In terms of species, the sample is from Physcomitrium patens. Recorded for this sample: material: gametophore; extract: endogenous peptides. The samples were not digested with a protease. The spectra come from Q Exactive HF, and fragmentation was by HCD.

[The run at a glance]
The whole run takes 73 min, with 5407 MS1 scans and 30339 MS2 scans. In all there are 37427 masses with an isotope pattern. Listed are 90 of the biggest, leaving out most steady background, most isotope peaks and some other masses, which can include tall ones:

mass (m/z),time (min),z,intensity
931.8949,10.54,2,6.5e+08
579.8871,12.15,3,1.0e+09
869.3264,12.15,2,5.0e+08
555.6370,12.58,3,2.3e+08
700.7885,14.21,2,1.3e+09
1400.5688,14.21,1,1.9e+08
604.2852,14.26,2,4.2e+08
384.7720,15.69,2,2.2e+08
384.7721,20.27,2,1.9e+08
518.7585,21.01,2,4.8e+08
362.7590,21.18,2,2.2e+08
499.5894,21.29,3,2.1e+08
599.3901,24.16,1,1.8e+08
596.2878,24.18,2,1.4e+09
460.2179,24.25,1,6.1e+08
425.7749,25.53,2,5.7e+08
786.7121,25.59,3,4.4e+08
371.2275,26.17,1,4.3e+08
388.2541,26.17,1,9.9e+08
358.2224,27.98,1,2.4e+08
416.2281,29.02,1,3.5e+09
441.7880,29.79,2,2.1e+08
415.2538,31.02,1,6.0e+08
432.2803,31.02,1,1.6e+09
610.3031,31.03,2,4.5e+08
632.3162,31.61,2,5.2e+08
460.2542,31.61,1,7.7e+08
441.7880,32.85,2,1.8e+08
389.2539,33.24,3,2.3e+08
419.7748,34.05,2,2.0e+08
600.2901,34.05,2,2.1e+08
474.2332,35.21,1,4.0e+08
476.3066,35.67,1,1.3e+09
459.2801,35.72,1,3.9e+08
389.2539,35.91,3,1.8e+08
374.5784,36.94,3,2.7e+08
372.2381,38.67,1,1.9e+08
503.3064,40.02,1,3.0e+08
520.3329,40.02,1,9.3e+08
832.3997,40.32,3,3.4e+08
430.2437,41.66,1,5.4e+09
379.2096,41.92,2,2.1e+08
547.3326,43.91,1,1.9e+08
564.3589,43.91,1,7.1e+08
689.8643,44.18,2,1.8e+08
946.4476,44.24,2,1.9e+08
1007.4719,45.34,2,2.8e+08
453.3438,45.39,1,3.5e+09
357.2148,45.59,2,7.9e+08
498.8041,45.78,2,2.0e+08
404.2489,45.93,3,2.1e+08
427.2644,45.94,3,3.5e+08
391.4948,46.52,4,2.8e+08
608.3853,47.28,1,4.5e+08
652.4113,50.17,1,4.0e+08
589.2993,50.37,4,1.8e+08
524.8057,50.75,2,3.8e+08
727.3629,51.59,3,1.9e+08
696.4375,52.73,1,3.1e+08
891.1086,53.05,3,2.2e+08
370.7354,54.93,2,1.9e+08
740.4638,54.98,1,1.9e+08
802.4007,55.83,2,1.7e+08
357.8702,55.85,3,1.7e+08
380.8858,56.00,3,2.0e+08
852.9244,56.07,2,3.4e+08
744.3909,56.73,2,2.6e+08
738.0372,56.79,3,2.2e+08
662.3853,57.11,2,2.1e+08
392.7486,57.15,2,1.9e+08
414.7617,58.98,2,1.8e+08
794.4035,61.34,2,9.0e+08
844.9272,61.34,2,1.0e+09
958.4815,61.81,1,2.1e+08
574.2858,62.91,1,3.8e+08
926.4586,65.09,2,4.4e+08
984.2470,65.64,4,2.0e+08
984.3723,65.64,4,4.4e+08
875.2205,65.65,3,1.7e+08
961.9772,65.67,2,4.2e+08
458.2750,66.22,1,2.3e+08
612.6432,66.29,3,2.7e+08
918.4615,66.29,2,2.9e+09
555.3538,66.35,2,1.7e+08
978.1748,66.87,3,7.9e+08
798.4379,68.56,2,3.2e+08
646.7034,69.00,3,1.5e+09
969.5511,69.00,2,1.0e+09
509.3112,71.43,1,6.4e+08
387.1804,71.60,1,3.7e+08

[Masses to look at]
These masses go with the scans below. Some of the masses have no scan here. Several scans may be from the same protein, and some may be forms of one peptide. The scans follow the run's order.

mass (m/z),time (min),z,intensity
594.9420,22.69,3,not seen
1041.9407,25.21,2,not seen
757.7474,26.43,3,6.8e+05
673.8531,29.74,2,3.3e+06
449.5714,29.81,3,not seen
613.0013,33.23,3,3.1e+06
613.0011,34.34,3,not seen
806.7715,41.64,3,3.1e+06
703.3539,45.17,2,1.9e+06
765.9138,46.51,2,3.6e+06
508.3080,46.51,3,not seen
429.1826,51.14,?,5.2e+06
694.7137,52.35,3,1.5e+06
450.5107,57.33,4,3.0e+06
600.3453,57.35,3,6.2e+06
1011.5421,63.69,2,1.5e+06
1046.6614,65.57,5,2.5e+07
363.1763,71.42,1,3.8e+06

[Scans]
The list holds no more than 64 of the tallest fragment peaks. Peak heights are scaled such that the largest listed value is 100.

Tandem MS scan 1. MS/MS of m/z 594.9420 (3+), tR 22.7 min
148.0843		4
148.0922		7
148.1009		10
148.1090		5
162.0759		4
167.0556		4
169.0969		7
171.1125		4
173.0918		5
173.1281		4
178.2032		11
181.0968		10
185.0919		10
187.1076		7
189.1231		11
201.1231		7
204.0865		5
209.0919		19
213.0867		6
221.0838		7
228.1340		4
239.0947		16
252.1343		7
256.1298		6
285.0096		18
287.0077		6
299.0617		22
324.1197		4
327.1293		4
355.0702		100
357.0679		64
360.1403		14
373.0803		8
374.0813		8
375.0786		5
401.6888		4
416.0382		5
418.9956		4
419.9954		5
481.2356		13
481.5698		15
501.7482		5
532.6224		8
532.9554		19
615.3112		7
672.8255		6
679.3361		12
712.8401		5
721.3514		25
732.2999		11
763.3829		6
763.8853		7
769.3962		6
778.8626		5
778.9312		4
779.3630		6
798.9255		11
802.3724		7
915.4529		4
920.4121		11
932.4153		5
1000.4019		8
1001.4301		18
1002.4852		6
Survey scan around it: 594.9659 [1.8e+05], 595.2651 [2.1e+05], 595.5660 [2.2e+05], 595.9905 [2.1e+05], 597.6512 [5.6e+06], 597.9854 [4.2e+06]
Marked peaks: 721.3514 [y(13)++] | 209.0919 [b(2)-H2O] | 481.5698 [y(13)+++ isotope] | 481.2356 [y(13)+++] | 802.3724 [y(7)] | 615.3112 [y(11)++] | 779.3630 [y(14)++ isotope] | 672.8255 [y(12)++] | 1002.4852 [y(9)] | 712.8401 [y(13)-NH3++] | 778.8626 [y(14)++] | 501.7482 [y(9)++] | 401.6888 [y(7)++] | 324.1197 [b(3)-H2O] | 915.4529 [y(8)]
Call: EPDPDNLSIDQKHTSS
Confidence in the match: 90%
Protein: WLM domain-containing protein (LOC112273378, A0A2K1IUK0)

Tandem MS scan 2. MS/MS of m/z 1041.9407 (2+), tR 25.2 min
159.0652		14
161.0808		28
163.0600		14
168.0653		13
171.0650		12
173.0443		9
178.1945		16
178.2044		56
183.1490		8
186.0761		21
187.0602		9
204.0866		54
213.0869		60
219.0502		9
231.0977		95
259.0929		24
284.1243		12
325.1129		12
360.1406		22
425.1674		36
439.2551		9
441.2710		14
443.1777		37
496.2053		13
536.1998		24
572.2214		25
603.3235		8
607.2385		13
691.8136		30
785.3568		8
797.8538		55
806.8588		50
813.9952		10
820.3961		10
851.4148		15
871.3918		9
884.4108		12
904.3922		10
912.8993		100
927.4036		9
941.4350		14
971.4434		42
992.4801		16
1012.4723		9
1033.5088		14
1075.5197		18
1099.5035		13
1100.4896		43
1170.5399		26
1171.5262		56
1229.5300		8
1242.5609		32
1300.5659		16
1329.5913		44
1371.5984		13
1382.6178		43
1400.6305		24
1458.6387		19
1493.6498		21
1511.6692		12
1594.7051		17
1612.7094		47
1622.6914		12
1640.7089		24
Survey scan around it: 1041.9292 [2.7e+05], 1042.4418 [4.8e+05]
Marked peaks: 912.8993 [y(18)++] | 231.0977 [y(2)] | 213.0869 [y(2)-H2O] | 1171.5262 [y(11)] | 797.8538 [y(16)-H2O++] | 806.8588 [y(16)++] | 1612.7094 [y(16)] | 1329.5913 [y(13)] | 1100.4896 [y(10)] | 1382.6178 [y(14)-H2O] | 971.4434 [y(9)] | 443.1777 [y(4)] | 425.1674 [y(4)-H2O] | 1242.5609 [y(12)] | 691.8136 [y(14)-H2O++] | 572.2214 [y(5)] | 1640.7089 [b(16)] | 1400.6305 [y(14)] | 259.0929 [b(2)] | 1493.6498 [b(15)-H2O] | 1594.7051 [y(16)-H2O] | 496.2053 [int PDPDA] | 884.4108 [y(8)] | 1511.6692 [b(15)] | 1622.6914 [b(16)-H2O] | 284.1243 [int PDA] | 904.3922 [y(18)-NH3++]
Call: EEPDPDASAAESGRVEPDPD
Confidence in the match: 99%
Protein: WLM domain-containing protein (LOC112273378, A0A2K1IUK0)

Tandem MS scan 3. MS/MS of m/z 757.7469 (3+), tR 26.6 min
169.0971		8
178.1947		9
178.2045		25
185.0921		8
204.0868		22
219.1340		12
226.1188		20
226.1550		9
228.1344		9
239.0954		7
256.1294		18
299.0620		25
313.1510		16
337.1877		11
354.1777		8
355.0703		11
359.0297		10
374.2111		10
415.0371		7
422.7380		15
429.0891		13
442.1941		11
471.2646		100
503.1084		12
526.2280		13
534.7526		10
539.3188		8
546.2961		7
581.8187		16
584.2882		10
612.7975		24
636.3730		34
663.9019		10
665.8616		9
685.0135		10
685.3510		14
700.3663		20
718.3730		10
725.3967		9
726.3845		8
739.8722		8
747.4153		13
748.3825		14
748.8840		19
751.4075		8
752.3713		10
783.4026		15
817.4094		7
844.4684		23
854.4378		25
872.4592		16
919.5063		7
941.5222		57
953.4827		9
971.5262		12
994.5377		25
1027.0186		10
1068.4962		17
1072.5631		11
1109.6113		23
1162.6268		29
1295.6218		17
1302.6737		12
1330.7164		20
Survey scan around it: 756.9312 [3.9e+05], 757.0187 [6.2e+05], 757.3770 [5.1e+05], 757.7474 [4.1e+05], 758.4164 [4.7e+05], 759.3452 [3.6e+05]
Marked peaks: 471.2646 [y(9)++] | 941.5222 [y(9)] | 1162.6268 [b(12)] | 994.5377 [b(10)] | 1109.6113 [y(11)] | 844.4684 [y(8)] | 1330.7164 [b(14)] | 226.1188 [b(2)-H2O] | 581.8187 [b(12)++] | 422.7380 [y(8)++] | 747.4153 [y(7)] | 337.1877 [int PAPA] | 374.2111 [y(7)++] | 665.8616 [b(14)++] | 185.0921 [y(2)-H2O] | 546.2961 [b(11)++]
Call: KDPPPPPPPAPAPAPPPPRPPPS
Confidence in the match: 90%
Protein: HMA domain-containing protein (LOC112282741, A0A2K1KK92)

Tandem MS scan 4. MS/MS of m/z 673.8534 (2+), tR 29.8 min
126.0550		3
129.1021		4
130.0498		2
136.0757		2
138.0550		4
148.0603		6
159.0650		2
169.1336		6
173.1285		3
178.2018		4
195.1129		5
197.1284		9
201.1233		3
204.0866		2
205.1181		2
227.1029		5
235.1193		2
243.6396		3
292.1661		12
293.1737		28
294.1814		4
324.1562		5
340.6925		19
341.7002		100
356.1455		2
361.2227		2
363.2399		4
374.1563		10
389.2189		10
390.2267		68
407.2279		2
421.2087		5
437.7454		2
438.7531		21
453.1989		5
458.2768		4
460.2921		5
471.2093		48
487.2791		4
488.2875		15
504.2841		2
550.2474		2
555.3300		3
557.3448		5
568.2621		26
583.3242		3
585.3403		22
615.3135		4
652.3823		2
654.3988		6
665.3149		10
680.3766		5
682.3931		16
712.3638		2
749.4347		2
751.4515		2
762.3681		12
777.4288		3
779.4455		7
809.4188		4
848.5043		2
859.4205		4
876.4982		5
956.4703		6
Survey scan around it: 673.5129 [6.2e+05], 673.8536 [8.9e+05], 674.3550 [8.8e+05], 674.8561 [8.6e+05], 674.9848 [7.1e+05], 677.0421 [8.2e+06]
Marked peaks: 471.2093 [y(4)] | 568.2621 [y(5)] | 585.3403 [b(6)] | 682.3931 [b(7)] | 488.2875 [b(5)] | 292.1661 [int PPP] | 762.3681 [y(7)] | 389.2189 [int PPPP] | 665.3149 [y(6)] | 374.1563 [y(3)] | 197.1284 [b(2)] | 779.4455 [b(8)] | 169.1336 [a(2)] | 956.4703 [y(9)] | 654.3988 [a(7)] | 148.0603 [y(1)] | 421.2087 [int PPPE] | 324.1562 [int PPE] | 460.2921 [a(5)] | 557.3448 [a(6)] | 453.1989 [y(4)-H2O] | 876.4982 [b(9)] | 859.4205 [y(8)] | 615.3135 [int PPPPPE] | 294.1814 [b(3)] | 583.3242 [int PPPPPP] | 848.5043 [a(9)] | 356.1455 [y(3)-H2O] | 751.4515 [a(8)] | 130.0498 [y(1)-H2O] | 550.2474 [y(5)-H2O]
Call: VPPPPPPPPPPEE
Confidence in the match: 90%
Other contenders: PVPPPPPPPPPEE (confidence 5%)
The order of two neighbouring residues is in doubt.
Protein: HMA domain-containing protein (LOC112282741, A0A2K1KK92)

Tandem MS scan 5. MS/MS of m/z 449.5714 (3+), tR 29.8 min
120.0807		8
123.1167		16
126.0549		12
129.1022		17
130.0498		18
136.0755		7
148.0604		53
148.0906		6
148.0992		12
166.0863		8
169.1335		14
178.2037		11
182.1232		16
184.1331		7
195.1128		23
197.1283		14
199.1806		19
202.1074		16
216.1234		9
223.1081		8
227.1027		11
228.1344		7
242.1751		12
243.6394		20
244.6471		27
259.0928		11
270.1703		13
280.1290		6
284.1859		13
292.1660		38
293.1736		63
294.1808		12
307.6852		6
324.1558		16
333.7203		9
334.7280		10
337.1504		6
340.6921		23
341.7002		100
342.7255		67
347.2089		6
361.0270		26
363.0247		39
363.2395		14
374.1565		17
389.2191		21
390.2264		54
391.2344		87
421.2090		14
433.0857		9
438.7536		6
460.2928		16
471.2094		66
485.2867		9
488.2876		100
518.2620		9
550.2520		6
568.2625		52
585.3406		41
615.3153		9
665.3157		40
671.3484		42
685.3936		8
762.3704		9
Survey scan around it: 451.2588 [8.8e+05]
Same neutral mass as scan 4, at another charge and at about the same time. Shared peaks include scan 4's b(5), b(6), y(1), y(3), y(4), y(5), y(6) and y(7).
Marked peaks: 488.2876 [b(5)] | 391.2344 [b(4)] | 471.2094 [y(4)] | 148.0604 [y(1)] | 568.2625 [y(5)] | 585.3406 [b(6)] | 665.3157 [y(6)] | 292.1660 [int PPP] | 389.2191 [int PPPP] | 130.0498 [y(1)-H2O] | 374.1565 [y(3)] | 324.1558 [int PPE] | 460.2928 [a(5)] | 363.2395 [a(4)] | 169.1335 [a(2)] | 197.1283 [b(2)] | 421.2090 [int PPPE] | 294.1808 [b(3)] | 259.0928 [y(2)-H2O] | 615.3153 [int PPPPPE] | 518.2620 [int PPPPE] | 762.3704 [y(7)] | 550.2520 [y(5)-H2O]
Call: VPPPPPPPPPPEE
Confidence in the match: 95%
Protein: HMA domain-containing protein (LOC112282741, A0A2K1KK92)

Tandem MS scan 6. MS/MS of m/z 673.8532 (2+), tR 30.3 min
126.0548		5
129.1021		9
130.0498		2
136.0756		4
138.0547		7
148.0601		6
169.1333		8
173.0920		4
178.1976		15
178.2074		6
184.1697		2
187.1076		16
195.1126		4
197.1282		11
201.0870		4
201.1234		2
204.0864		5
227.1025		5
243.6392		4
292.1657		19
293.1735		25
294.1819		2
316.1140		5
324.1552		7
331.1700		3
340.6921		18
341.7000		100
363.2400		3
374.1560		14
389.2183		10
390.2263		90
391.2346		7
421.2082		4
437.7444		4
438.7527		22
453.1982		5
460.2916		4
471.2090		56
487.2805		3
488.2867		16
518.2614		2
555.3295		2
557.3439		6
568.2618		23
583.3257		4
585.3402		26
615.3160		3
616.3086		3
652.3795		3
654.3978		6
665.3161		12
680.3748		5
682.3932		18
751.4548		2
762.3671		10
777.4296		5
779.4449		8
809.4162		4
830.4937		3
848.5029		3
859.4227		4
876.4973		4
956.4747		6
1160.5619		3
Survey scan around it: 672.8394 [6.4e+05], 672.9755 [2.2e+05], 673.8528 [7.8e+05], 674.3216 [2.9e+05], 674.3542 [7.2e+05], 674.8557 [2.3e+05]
Same precursor as scan 4. The peaks in common include scan 4's y(1), y(3), y(4), y(5), y(6), y(7), y(8) and y(9).
Marked peaks: 471.2090 [y(4)] | 585.3402 [b(6)] | 568.2618 [y(5)] | 292.1657 [int PPP] | 682.3932 [b(7)] | 488.2867 [b(5)] | 374.1560 [y(3)] | 665.3161 [y(6)] | 197.1282 [b(2)] | 762.3671 [y(7)] | 389.2183 [int PPPP] | 169.1333 [a(2)] | 779.4449 [b(8)] | 391.2346 [b(4)] | 324.1552 [int PPE] | 654.3978 [a(7)] | 956.4747 [y(9)] | 557.3439 [a(6)] | 148.0601 [y(1)] | 453.1982 [y(4)-H2O] | 421.2082 [int PPPE] | 460.2916 [a(5)] | 859.4227 [y(8)] | 876.4973 [b(9)] | 583.3257 [int PPPPPP] | 848.5029 [a(9)] | 615.3160 [int PPPPPE] | 363.2400 [a(4)] | 294.1819 [b(3)] | 130.0498 [y(1)-H2O] | 518.2614 [int PPPPE] | 751.4548 [a(8)]
Call: VPPPPPPPPPPEE
Confidence in the match: 85%
Other contenders: PVPPPPPPPPPEE (confidence 10%)
The order of two neighbouring residues is in doubt.
Protein: HMA domain-containing protein (LOC112282741, A0A2K1KK92)

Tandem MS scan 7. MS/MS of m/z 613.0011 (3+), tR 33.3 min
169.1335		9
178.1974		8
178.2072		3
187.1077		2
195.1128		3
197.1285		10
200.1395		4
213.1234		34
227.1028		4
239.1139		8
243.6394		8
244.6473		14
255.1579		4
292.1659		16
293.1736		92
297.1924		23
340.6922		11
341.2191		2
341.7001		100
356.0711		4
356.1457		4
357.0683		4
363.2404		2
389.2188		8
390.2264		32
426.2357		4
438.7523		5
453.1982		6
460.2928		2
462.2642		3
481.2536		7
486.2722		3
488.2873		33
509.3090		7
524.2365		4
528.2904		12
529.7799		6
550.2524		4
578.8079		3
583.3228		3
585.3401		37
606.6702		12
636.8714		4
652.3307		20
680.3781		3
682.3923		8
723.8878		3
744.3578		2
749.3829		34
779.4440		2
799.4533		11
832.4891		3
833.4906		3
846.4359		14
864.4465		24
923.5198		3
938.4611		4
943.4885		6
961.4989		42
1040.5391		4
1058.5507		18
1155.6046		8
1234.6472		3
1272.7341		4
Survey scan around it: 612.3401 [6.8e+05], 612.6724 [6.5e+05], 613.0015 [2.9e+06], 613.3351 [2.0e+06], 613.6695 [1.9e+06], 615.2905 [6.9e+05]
Compared with scan 5, the neutral mass is about 490.29 Da heavier. The peaks in common include scan 5's b(2), b(5) and b(6). Shifted by that mass: that scan's y(3) to 864.4465 (y(8) here), y(4) to 961.4989 (y(9) here), y(5) to 1058.5507 (y(10) here), y(6) to 1155.6046 (y(11) here).
Marked peaks: 961.4989 [y(9)] | 585.3401 [b(6)] | 213.1234 [y(2)] | 749.3829 [y(7)-H2O] | 488.2873 [b(5)] | 864.4465 [y(8)] | 297.1924 [int PAK] | 652.3307 [int PEEPAK] | 1058.5507 [y(10)] | 292.1659 [int PPP] | 846.4359 [y(8)-H2O] | 197.1285 [b(2)] | 169.1335 [a(2)] | 1155.6046 [y(11)] | 389.2188 [int PPPP] | 682.3923 [b(7)] | 481.2536 [y(9)++] | 509.3090 [y(5)] | 943.4885 [y(9)-H2O] | 453.1982 [int PPEE] | 529.7799 [y(10)++] | 227.1028 [int PE] | 1040.5391 [y(10)-H2O] | 356.1457 [int PEE] | 524.2365 [int PEEPA] | 255.1579 [y(5)++] | 426.2357 [int EPAK] | 550.2524 [int PPPEE] | 200.1395 [int AK] | 723.8878 [y(14)++] | 195.1128 [y(2)-H2O] | 486.2722 [int PPPPP] | 583.3228 [int PPPPPP] | 1234.6472 [y(12)-H2O] | 460.2928 [a(5)] | 779.4440 [b(8)] | 341.2191 [y(3)]
Call: VPPPPPPPPPPEEPAKPP
Confidence in the match: 98%
Protein: HMA domain-containing protein (LOC112282741, A0A2K1KK92)

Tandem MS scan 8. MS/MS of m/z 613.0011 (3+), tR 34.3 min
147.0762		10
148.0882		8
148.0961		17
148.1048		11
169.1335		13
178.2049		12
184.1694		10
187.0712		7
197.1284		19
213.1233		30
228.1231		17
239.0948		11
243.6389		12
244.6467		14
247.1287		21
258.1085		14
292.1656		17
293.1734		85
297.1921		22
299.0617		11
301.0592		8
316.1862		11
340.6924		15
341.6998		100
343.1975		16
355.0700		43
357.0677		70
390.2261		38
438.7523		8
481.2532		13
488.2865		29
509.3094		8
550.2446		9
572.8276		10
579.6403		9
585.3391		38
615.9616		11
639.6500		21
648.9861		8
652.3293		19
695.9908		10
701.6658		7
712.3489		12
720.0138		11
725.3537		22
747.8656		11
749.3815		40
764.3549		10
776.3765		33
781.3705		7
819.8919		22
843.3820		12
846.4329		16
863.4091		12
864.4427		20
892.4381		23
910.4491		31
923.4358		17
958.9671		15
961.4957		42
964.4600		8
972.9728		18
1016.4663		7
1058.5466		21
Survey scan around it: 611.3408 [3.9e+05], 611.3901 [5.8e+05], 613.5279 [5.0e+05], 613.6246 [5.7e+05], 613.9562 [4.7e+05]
The same precursor as scan 7. Shared peaks include that scan's b(5), b(6), y(2), y(5), y(8), y(9), y(9)++ and y(10).
Marked peaks: 961.4957 [y(9)] | 749.3815 [y(7)-H2O] | 585.3391 [b(6)] | 213.1233 [y(2)] | 488.2865 [b(5)] | 297.1921 [int PAK] | 1058.5466 [y(10)] | 864.4427 [y(8)] | 197.1284 [b(2)] | 652.3293 [int PEEPAK] | 292.1656 [int PPP] | 846.4329 [y(8)-H2O] | 481.2532 [y(9)++] | 169.1335 [a(2)] | 509.3094 [y(5)]
Call: VPPPPPPPPPPEEPAKPP
Confidence in the match: 90%
Protein: HMA domain-containing protein (LOC112282741, A0A2K1KK92)

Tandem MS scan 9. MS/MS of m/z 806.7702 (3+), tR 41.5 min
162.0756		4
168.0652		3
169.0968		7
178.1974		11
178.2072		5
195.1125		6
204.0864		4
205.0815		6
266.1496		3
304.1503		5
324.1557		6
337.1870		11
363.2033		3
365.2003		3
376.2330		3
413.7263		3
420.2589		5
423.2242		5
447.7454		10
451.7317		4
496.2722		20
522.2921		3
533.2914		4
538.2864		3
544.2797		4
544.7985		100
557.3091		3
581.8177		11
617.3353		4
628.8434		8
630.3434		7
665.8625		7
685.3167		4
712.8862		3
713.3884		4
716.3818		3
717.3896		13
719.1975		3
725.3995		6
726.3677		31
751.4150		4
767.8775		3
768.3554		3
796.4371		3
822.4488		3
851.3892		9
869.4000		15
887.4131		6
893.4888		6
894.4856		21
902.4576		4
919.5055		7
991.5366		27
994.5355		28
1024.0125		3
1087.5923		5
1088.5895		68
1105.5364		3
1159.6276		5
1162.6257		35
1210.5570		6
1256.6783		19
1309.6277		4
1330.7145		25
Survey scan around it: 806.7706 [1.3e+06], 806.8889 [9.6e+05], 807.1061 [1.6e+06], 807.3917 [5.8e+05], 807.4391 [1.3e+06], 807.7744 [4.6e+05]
Relative to scan 3, this peptide measures about 147.07 Da heavier. Shared peaks include that scan's b(10), b(12), b(12)++, b(14) and b(14)++. Shifted by that mass, divided by the ion's charge: that scan's y(7) to 894.4856 (y(8) here), y(7)++ to 447.7454 (y(8)++ here), y(8) to 991.5366 (y(9) here), y(8)++ to 496.2722 (y(9)++ here), y(9) to 1088.5895 (y(10) here).
Marked peaks: 544.7985 [y(10)++] | 1088.5895 [y(10)] | 1162.6257 [b(12)] | 994.5355 [b(10)] | 991.5366 [y(9)] | 1330.7145 [b(14)] | 894.4856 [y(8)] | 496.2722 [y(9)++] | 1256.6783 [y(12)] | 337.1870 [int PAPA] | 581.8177 [b(12)++] | 447.7454 [y(8)++] | 628.8434 [y(12)++] | 665.8625 [b(14)++] | 630.3434 [b(13)++] | 169.0968 [int PA] | 324.1557 [b(3)-NH3] | 195.1125 [int PP] | 1159.6276 [y(11)] | 544.2797 [y(5)] | 713.3884 [y(14)++ isotope] | 557.3091 [int PPPPPA] | 413.7263 [b(8)++] | 712.8862 [y(14)++] | 266.1496 [int PPA] | 363.2033 [int PPPA] | 365.2003 [b(7)++]
Call: KDPPPPPPPAPAPAPPPPRPPPSF
Confidence in the match: 90%
Protein: HMA domain-containing protein (LOC112282741, A0A2K1KK92)

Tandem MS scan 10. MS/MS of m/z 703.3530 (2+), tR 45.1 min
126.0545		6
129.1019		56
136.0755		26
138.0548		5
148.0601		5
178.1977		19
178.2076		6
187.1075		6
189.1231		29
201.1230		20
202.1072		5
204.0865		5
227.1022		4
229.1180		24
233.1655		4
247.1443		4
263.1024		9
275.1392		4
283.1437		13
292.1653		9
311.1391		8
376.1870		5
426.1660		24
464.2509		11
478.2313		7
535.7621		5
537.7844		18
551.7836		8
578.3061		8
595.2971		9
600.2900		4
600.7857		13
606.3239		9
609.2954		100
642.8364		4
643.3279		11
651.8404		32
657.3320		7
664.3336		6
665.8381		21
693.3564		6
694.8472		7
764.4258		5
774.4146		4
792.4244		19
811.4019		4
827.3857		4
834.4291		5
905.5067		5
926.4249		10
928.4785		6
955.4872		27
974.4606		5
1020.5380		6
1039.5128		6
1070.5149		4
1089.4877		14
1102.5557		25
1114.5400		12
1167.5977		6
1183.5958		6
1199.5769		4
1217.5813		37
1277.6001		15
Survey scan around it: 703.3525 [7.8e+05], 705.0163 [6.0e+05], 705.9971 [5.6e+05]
Marked peaks: 609.2954 [b(10)++] | 1217.5813 [b(10)] | 189.1231 [y(2)] | 955.4872 [b(8)] | 136.0755 [Imm-Y] | 1102.5557 [b(9)] | 229.1180 [int DL] | 426.1660 [int YFD] | 665.8381 [b(11)++] | 201.1230 [int DL-CO] | 792.4244 [b(7)] | 1277.6001 [y(11)] | 600.7857 [b(10)-NH3++] | 283.1437 [int YF-CO] | 1114.5400 [y(10)] | 263.1024 [int FD] | 292.1653 [b(2)] | 606.3239 [b(5)] | 551.7836 [b(9)++] | 311.1391 [int YF] | 478.2313 [b(4)] | 1039.5128 [y(9)-H2O] | 928.4785 [y(8)] | 693.3564 [b(6)] | 187.1075 [int SV] | 764.4258 [a(7)] | 376.1870 [int FDL] | 600.2900 [b(10)-H2O++] | 275.1392 [b(2)-NH3] | 774.4146 [b(7)-H2O] | 1199.5769 [b(10)-H2O]
Call: KYGEKSVYFDLG
Confidence in the match: 99%
Protein: Uncharacterized protein (LOC112286609, A9SL09)

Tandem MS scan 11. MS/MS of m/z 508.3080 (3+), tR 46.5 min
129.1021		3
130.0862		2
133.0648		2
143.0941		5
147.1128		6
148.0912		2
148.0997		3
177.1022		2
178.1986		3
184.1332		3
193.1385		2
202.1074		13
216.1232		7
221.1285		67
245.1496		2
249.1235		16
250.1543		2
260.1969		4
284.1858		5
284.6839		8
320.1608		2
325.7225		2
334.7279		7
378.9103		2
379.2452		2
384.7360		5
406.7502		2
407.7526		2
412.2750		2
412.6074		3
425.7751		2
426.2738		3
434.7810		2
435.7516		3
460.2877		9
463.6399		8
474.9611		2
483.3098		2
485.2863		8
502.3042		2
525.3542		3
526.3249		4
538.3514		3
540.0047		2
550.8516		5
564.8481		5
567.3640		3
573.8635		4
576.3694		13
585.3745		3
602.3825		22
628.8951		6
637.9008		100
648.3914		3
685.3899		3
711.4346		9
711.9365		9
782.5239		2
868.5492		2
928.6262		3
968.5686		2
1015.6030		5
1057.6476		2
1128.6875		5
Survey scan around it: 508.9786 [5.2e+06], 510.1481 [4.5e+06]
Marked peaks: 637.9008 [y(12)++] | 221.1285 [a(2)] | 602.3825 [y(11)++] | 249.1235 [b(2)] | 711.9365 [y(13)++ isotope] | 711.4346 [y(13)++] | 628.8951 [y(12)-H2O++] | 147.1128 [y(1)] | 260.1969 [y(2)] | 129.1021 [y(1)-H2O] | 538.3514 [y(9)++] | 928.6262 [y(8)] | 130.0862 [y(1)-NH3] | 502.3042 [prec-H2O+++] | 320.1608 [b(3)]
Call: TFAGAFTKRGLLLK
Confidence in the match: 99%
Protein: Uncharacterized protein (LOC112286609, A9SL09)

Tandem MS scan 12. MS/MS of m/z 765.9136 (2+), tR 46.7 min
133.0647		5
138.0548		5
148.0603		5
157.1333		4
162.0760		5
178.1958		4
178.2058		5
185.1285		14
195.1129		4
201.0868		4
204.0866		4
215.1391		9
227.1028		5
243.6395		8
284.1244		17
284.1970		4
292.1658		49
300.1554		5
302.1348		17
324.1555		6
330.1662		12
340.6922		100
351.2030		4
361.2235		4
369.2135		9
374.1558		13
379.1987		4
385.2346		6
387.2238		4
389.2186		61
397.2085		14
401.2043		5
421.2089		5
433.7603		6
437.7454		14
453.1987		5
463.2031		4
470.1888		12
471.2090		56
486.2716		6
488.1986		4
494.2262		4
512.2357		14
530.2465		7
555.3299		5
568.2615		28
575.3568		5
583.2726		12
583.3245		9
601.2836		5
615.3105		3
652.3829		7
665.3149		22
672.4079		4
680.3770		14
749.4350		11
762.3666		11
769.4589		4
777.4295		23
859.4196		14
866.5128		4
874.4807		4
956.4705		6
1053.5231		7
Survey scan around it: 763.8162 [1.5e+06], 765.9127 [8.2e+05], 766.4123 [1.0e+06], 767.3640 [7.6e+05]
Compared with scan 5, the neutral mass is about 184.12 Da heavier. Shared peaks include that scan's y(1), y(3), y(4), y(5), y(6) and y(7). Shifted by that mass: that scan's b(4) to 575.3568 (b(6) here), b(5) to 672.4079 (b(7) here), b(6) to 769.4589 (b(8) here).
Marked peaks: 389.2186 [int PPPP] | 471.2090 [y(4)] | 292.1658 [int PPP] | 568.2615 [y(5)] | 665.3149 [y(6)] | 859.4196 [y(8)] | 185.1285 [b(2)] | 374.1558 [y(3)] | 762.3666 [y(7)] | 583.3245 [int PPPPPP] | 1053.5231 [y(10)] | 324.1555 [int PPE] | 486.2716 [int PPPPP] | 956.4705 [y(9)] | 453.1987 [y(4)-H2O] | 148.0603 [y(1)] | 575.3568 [b(6)] | 421.2089 [int PPPE] | 284.1970 [b(3)] | 672.4079 [b(7)] | 157.1333 [a(2)] | 769.4589 [b(8)] | 866.5128 [b(9)] | 615.3105 [int PPPPPE]
Call: ALVPPPPPPPPPPEE
Confidence in the match: 99%
Protein: HMA domain-containing protein (LOC112282741, A0A2K1KK92)

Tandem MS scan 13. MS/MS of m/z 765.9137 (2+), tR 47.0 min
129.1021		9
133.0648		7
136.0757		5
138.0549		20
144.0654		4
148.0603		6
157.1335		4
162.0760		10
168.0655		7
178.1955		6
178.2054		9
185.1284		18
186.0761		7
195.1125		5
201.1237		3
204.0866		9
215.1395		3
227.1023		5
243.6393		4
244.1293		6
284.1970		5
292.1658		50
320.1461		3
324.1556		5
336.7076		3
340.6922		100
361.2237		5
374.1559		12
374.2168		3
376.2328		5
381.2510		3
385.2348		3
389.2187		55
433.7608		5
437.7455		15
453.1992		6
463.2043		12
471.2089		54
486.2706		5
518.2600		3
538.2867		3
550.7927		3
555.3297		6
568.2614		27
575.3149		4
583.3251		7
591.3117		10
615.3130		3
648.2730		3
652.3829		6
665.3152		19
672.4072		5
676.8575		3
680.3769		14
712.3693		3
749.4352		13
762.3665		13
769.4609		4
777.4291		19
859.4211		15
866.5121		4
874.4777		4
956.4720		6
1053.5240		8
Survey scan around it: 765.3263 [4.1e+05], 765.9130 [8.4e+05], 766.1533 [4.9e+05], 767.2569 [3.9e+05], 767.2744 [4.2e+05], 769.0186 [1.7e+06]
Same precursor as scan 12 and at about the same time. Recurring here: that scan's y(3), y(4), y(5), y(6), y(7), y(8), y(9) and y(10).
Marked peaks: 389.2187 [int PPPP] | 471.2089 [y(4)] | 292.1658 [int PPP] | 568.2614 [y(5)] | 665.3152 [y(6)] | 185.1284 [b(2)] | 859.4211 [y(8)] | 762.3665 [y(7)] | 374.1559 [y(3)] | 1053.5240 [y(10)] | 583.3251 [int PPPPPP] | 956.4720 [y(9)] | 148.0603 [y(1)] | 453.1992 [y(4)-H2O] | 284.1970 [b(3)] | 486.2706 [int PPPPP] | 324.1556 [int PPE] | 672.4072 [b(7)] | 157.1335 [a(2)] | 769.4609 [b(8)] | 866.5121 [b(9)] | 381.2510 [b(4)] | 518.2600 [int PPPPE] | 615.3130 [int PPPPPE]
Call: ALVPPPPPPPPPPEE
Confidence in the match: 99%
Protein: HMA domain-containing protein (LOC112282741, A0A2K1KK92)

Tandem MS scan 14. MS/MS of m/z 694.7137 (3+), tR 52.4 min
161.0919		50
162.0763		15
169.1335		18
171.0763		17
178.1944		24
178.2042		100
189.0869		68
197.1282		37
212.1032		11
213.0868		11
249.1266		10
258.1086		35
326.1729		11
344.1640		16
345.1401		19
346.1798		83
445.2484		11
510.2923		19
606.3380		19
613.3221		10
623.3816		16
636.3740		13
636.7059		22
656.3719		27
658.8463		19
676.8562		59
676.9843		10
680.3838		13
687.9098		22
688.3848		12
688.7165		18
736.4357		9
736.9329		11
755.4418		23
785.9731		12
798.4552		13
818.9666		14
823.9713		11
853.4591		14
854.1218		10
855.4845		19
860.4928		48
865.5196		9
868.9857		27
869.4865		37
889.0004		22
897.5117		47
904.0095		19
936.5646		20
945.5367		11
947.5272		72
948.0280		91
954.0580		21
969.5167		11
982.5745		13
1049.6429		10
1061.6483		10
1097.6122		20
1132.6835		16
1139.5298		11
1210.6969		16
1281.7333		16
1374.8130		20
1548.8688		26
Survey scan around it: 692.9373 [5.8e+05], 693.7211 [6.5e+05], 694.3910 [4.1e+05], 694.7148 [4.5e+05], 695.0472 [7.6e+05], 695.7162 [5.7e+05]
Marked peaks: 948.0280 [y(18)++ isotope] | 346.1798 [y(3)] | 947.5272 [y(18)++] | 189.0869 [b(2)] | 161.0919 [a(2)] | 860.4928 [y(16)++] | 869.4865 [b(17)++ isotope] | 258.1086 [b(3)-H2O] | 868.9857 [b(17)++] | 1097.6122 [y(10)] | 510.2923 [int PDLLA] | 904.0095 [y(17)++] | 345.1401 [b(4)-H2O] | 688.7165 [prec-H2O+++] | 171.0763 [b(2)-H2O] | 1210.6969 [y(11)] | 1281.7333 [y(12)] | 798.4552 [y(7)] | 969.5167 [y(9)] | 326.1729 [int PDL] | 445.2484 [y(4)] | 249.1266 [y(2)]
Call: STSSPDLLAIKNGPKQVPVM
Confidence in the match: 99%
Protein: Uncharacterized protein (LOC112286609, A9SL09)

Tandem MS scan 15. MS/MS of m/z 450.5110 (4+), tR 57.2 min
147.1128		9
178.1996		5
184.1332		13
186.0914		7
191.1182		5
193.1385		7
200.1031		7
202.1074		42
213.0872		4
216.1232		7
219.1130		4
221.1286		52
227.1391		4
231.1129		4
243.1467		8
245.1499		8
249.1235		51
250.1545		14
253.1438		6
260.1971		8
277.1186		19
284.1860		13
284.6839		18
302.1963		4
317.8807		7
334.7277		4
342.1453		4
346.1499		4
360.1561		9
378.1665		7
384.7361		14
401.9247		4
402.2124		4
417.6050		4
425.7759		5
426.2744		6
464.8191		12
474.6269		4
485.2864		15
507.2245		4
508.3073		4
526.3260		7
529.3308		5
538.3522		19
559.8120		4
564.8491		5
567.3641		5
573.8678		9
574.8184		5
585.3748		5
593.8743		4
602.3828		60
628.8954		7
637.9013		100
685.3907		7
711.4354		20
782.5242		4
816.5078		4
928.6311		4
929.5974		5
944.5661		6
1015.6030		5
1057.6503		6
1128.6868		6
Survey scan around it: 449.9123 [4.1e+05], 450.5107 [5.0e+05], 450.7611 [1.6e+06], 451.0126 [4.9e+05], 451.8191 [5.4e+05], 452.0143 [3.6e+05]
Compared with scan 11, the neutral mass is about 276.11 Da heavier. Recurring here: that scan's y(1), y(2), y(8), y(9)++, y(11)++, y(12)++ and y(13)++.
Marked peaks: 637.9013 [y(12)++] | 602.3828 [y(11)++] | 249.1235 [a(2)] | 711.4354 [y(13)++] | 277.1186 [b(2)] | 538.3522 [y(9)++] | 464.8191 [y(8)++] | 573.8678 [y(10)++] | 147.1128 [y(1)] | 360.1561 [b(3)-H2O] | 260.1971 [y(2)] | 628.8954 [y(12)-H2O++] | 378.1665 [b(3)] | 200.1031 [int AGA] | 191.1182 [int FA-CO] | 474.6269 [y(13)+++] | 508.3073 [y(14)+++] | 928.6311 [y(8)] | 401.9247 [y(11)+++] | 593.8743 [y(11)-NH3++] | 507.2245 [b(4)-H2O] | 219.1130 [int FA]
Call: FETFAGAFTKRGLLLK
Confidence in the match: 99%
Protein: Uncharacterized protein (LOC112286609, A9SL09)

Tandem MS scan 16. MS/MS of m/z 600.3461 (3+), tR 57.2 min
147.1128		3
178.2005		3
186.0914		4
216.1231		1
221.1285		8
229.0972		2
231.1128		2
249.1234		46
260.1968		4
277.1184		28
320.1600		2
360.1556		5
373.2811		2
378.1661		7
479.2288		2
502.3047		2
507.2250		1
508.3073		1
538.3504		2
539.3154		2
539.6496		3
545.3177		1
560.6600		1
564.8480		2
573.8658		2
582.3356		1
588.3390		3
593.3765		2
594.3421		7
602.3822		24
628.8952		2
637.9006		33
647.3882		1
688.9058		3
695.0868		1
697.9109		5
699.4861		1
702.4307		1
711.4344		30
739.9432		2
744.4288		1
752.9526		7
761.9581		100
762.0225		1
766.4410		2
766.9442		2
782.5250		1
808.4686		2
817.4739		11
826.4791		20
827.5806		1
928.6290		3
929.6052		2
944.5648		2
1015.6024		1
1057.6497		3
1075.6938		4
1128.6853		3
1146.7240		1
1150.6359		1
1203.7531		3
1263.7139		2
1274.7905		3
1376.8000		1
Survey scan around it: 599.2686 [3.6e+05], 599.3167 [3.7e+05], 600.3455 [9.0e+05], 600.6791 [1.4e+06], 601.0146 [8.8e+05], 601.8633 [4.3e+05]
The same neutral mass as scan 15, in a different charge state and at about the same time. The peaks in common include scan 15's y(2), y(8), y(9)++, y(10)++, y(11)++, y(12)++, y(13)++ and y(14)+++.
Marked peaks: 761.9581 [y(14)++] | 249.1234 [a(2)] | 637.9006 [y(12)++] | 711.4344 [y(13)++] | 277.1184 [b(2)] | 602.3822 [y(11)++] | 826.4791 [y(15)++] | 817.4739 [y(15)-H2O++] | 752.9526 [y(14)-H2O++] | 594.3421 [prec-H2O+++] | 378.1661 [b(3)] | 360.1556 [b(3)-H2O] | 260.1968 [y(2)] | 1075.6938 [y(9)] | 1203.7531 [y(11)] | 1274.7905 [y(12)] | 147.1128 [y(1)] | 928.6290 [y(8)] | 593.3765 [y(11)-H2O++] | 573.8658 [y(10)++] | 628.8952 [y(12)-H2O++] | 373.2811 [y(3)] | 320.1600 [int TFA] | 538.3504 [y(9)++] | 827.5806 [y(7)] | 508.3073 [y(14)+++] | 507.2250 [b(4)-H2O] | 702.4307 [y(13)-H2O++] | 699.4861 [y(6)] | 1146.7240 [y(10)]
Call: FETFAGAFTKRGLLLK
Confidence in the match: 99%
Protein: Uncharacterized protein (LOC112286609, A9SL09)

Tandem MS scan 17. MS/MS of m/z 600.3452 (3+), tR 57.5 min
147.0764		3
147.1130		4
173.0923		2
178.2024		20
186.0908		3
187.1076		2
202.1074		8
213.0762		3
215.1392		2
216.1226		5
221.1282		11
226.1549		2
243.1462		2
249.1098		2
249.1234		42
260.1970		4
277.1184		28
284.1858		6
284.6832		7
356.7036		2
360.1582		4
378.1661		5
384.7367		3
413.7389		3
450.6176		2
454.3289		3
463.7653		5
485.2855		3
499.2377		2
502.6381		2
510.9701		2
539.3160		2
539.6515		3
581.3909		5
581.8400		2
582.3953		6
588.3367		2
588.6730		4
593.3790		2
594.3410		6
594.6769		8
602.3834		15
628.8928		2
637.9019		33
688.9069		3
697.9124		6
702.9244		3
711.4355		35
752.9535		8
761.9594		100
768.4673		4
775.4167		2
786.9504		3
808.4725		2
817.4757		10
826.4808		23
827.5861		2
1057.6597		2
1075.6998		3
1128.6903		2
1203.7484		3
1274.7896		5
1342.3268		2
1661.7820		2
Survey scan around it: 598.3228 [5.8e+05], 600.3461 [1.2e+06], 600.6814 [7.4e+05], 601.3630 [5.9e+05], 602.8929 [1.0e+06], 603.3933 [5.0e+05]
Same neutral mass as scan 15, at another charge and at about the same time. The peaks in common include scan 15's b(2), b(3), y(1), y(2), y(11)++, y(12)++ and y(13)++.
Marked peaks: 761.9594 [y(14)++] | 249.1234 [a(2)] | 711.4355 [y(13)++] | 637.9019 [y(12)++] | 277.1184 [b(2)] | 826.4808 [y(15)++] | 602.3834 [y(11)++] | 817.4757 [y(15)-H2O++] | 594.6769 [prec-H2O+++ isotope] | 752.9535 [y(14)-H2O++] | 594.3410 [prec-H2O+++] | 378.1661 [b(3)] | 1274.7896 [y(12)] | 260.1970 [y(2)] | 360.1582 [b(3)-H2O] | 147.1130 [y(1)] | 1075.6998 [y(9)] | 702.9244 [y(13)-NH3++] | 1203.7484 [y(11)] | 628.8928 [y(12)-H2O++] | 593.3790 [y(11)-H2O++] | 827.5861 [y(7)]
Call: FETFAGAFTKRGLLLK
Confidence in the match: 99%
Protein: Uncharacterized protein (LOC112286609, A9SL09)

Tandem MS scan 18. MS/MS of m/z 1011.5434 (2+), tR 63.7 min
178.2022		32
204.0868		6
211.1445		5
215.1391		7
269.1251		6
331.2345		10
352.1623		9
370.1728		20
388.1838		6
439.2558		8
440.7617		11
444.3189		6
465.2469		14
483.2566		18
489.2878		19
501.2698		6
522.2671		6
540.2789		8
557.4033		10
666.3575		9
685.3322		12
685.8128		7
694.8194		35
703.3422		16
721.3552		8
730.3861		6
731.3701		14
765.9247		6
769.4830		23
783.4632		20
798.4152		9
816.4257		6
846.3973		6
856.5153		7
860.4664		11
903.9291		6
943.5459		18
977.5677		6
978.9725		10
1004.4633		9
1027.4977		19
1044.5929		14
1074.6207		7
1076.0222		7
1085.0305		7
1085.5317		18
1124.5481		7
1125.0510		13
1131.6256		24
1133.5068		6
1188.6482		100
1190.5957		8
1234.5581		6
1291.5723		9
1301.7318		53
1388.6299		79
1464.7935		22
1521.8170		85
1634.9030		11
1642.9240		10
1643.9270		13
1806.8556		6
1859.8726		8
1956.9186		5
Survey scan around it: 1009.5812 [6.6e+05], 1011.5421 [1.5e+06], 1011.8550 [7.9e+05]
Marked peaks: 1188.6482 [y(12)] | 1521.8170 [y(15)] | 1301.7318 [y(13)] | 1131.6256 [y(11)] | 769.4830 [y(7)] | 1464.7935 [y(14)] | 370.1728 [b(5)-H2O] | 943.5459 [y(9)] | 483.2566 [b(6)-H2O] | 703.3422 [b(8)-H2O] | 1044.5929 [y(10)] | 1634.9030 [y(16)] | 331.2345 [y(3)] | 557.4033 [y(5)] | 540.2789 [b(7)-H2O] | 439.2558 [int PDLL] | 721.3552 [b(8)] | 215.1391 [int TI] | 856.5153 [y(8)] | 388.1838 [b(5)] | 816.4257 [b(9)-H2O] | 444.3189 [y(4)] | 501.2698 [b(6)] | 269.1251 [b(4)-H2O]
Call: GGATTIGYLGSTSSPDLLAIK
Confidence in the match: 99%
Protein: Uncharacterized protein (LOC112286609, A9SL09)

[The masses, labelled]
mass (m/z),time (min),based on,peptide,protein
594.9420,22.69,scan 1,EPDPDNLSIDQKHTSS,WLM domain-containing protein (A0A2K1IUK0)
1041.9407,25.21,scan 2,EEPDPDASAAESGRVEPDPD,WLM domain-containing protein (A0A2K1IUK0)
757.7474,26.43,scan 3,KDPPPPPPPAPAPAPPPPRPPPS,HMA domain-containing protein (A0A2K1KK92)
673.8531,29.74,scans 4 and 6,VPPPPPPPPPPEE,HMA domain-containing protein (A0A2K1KK92)
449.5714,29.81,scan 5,VPPPPPPPPPPEE,HMA domain-containing protein (A0A2K1KK92)
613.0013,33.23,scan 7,VPPPPPPPPPPEEPAKPP,HMA domain-containing protein (A0A2K1KK92)
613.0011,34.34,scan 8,VPPPPPPPPPPEEPAKPP,HMA domain-containing protein (A0A2K1KK92)
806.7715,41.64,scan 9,KDPPPPPPPAPAPAPPPPRPPPSF,HMA domain-containing protein (A0A2K1KK92)
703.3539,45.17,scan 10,KYGEKSVYFDLG,Uncharacterized protein (A9SL09)
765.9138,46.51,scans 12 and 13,ALVPPPPPPPPPPEE,HMA domain-containing protein (A0A2K1KK92)
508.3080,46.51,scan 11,TFAGAFTKRGLLLK,Uncharacterized protein (A9SL09)
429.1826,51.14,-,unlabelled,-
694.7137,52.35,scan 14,STSSPDLLAIKNGPKQVPVM,Uncharacterized protein (A9SL09)
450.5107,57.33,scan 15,FETFAGAFTKRGLLLK,Uncharacterized protein (A9SL09)
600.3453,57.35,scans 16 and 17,FETFAGAFTKRGLLLK,Uncharacterized protein (A9SL09)
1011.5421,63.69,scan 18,GGATTIGYLGSTSSPDLLAIK,Uncharacterized protein (A9SL09)
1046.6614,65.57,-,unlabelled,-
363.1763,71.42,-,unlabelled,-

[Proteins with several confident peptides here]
- Scans 1 and 2: 2 peptides of WLM domain-containing protein (LOC112273378, A0A2K1IUK0). These scans cover residues 448-463 and 506-525 of its 659 residues.
- Scans 3, 4, 5, 6, 7, 8, 9, 12 and 13: 5 peptides of HMA domain-containing protein (LOC112282741, A0A2K1KK92). These scans cover residues 100-119 and 226-249 of its 269 residues.
- Scans 10, 11, 14, 15, 16, 17 and 18: 5 peptides of Uncharacterized protein (LOC112286609, A9SL09). These scans cover residues 46-57, 85-100 and 105-134 of its 140 residues.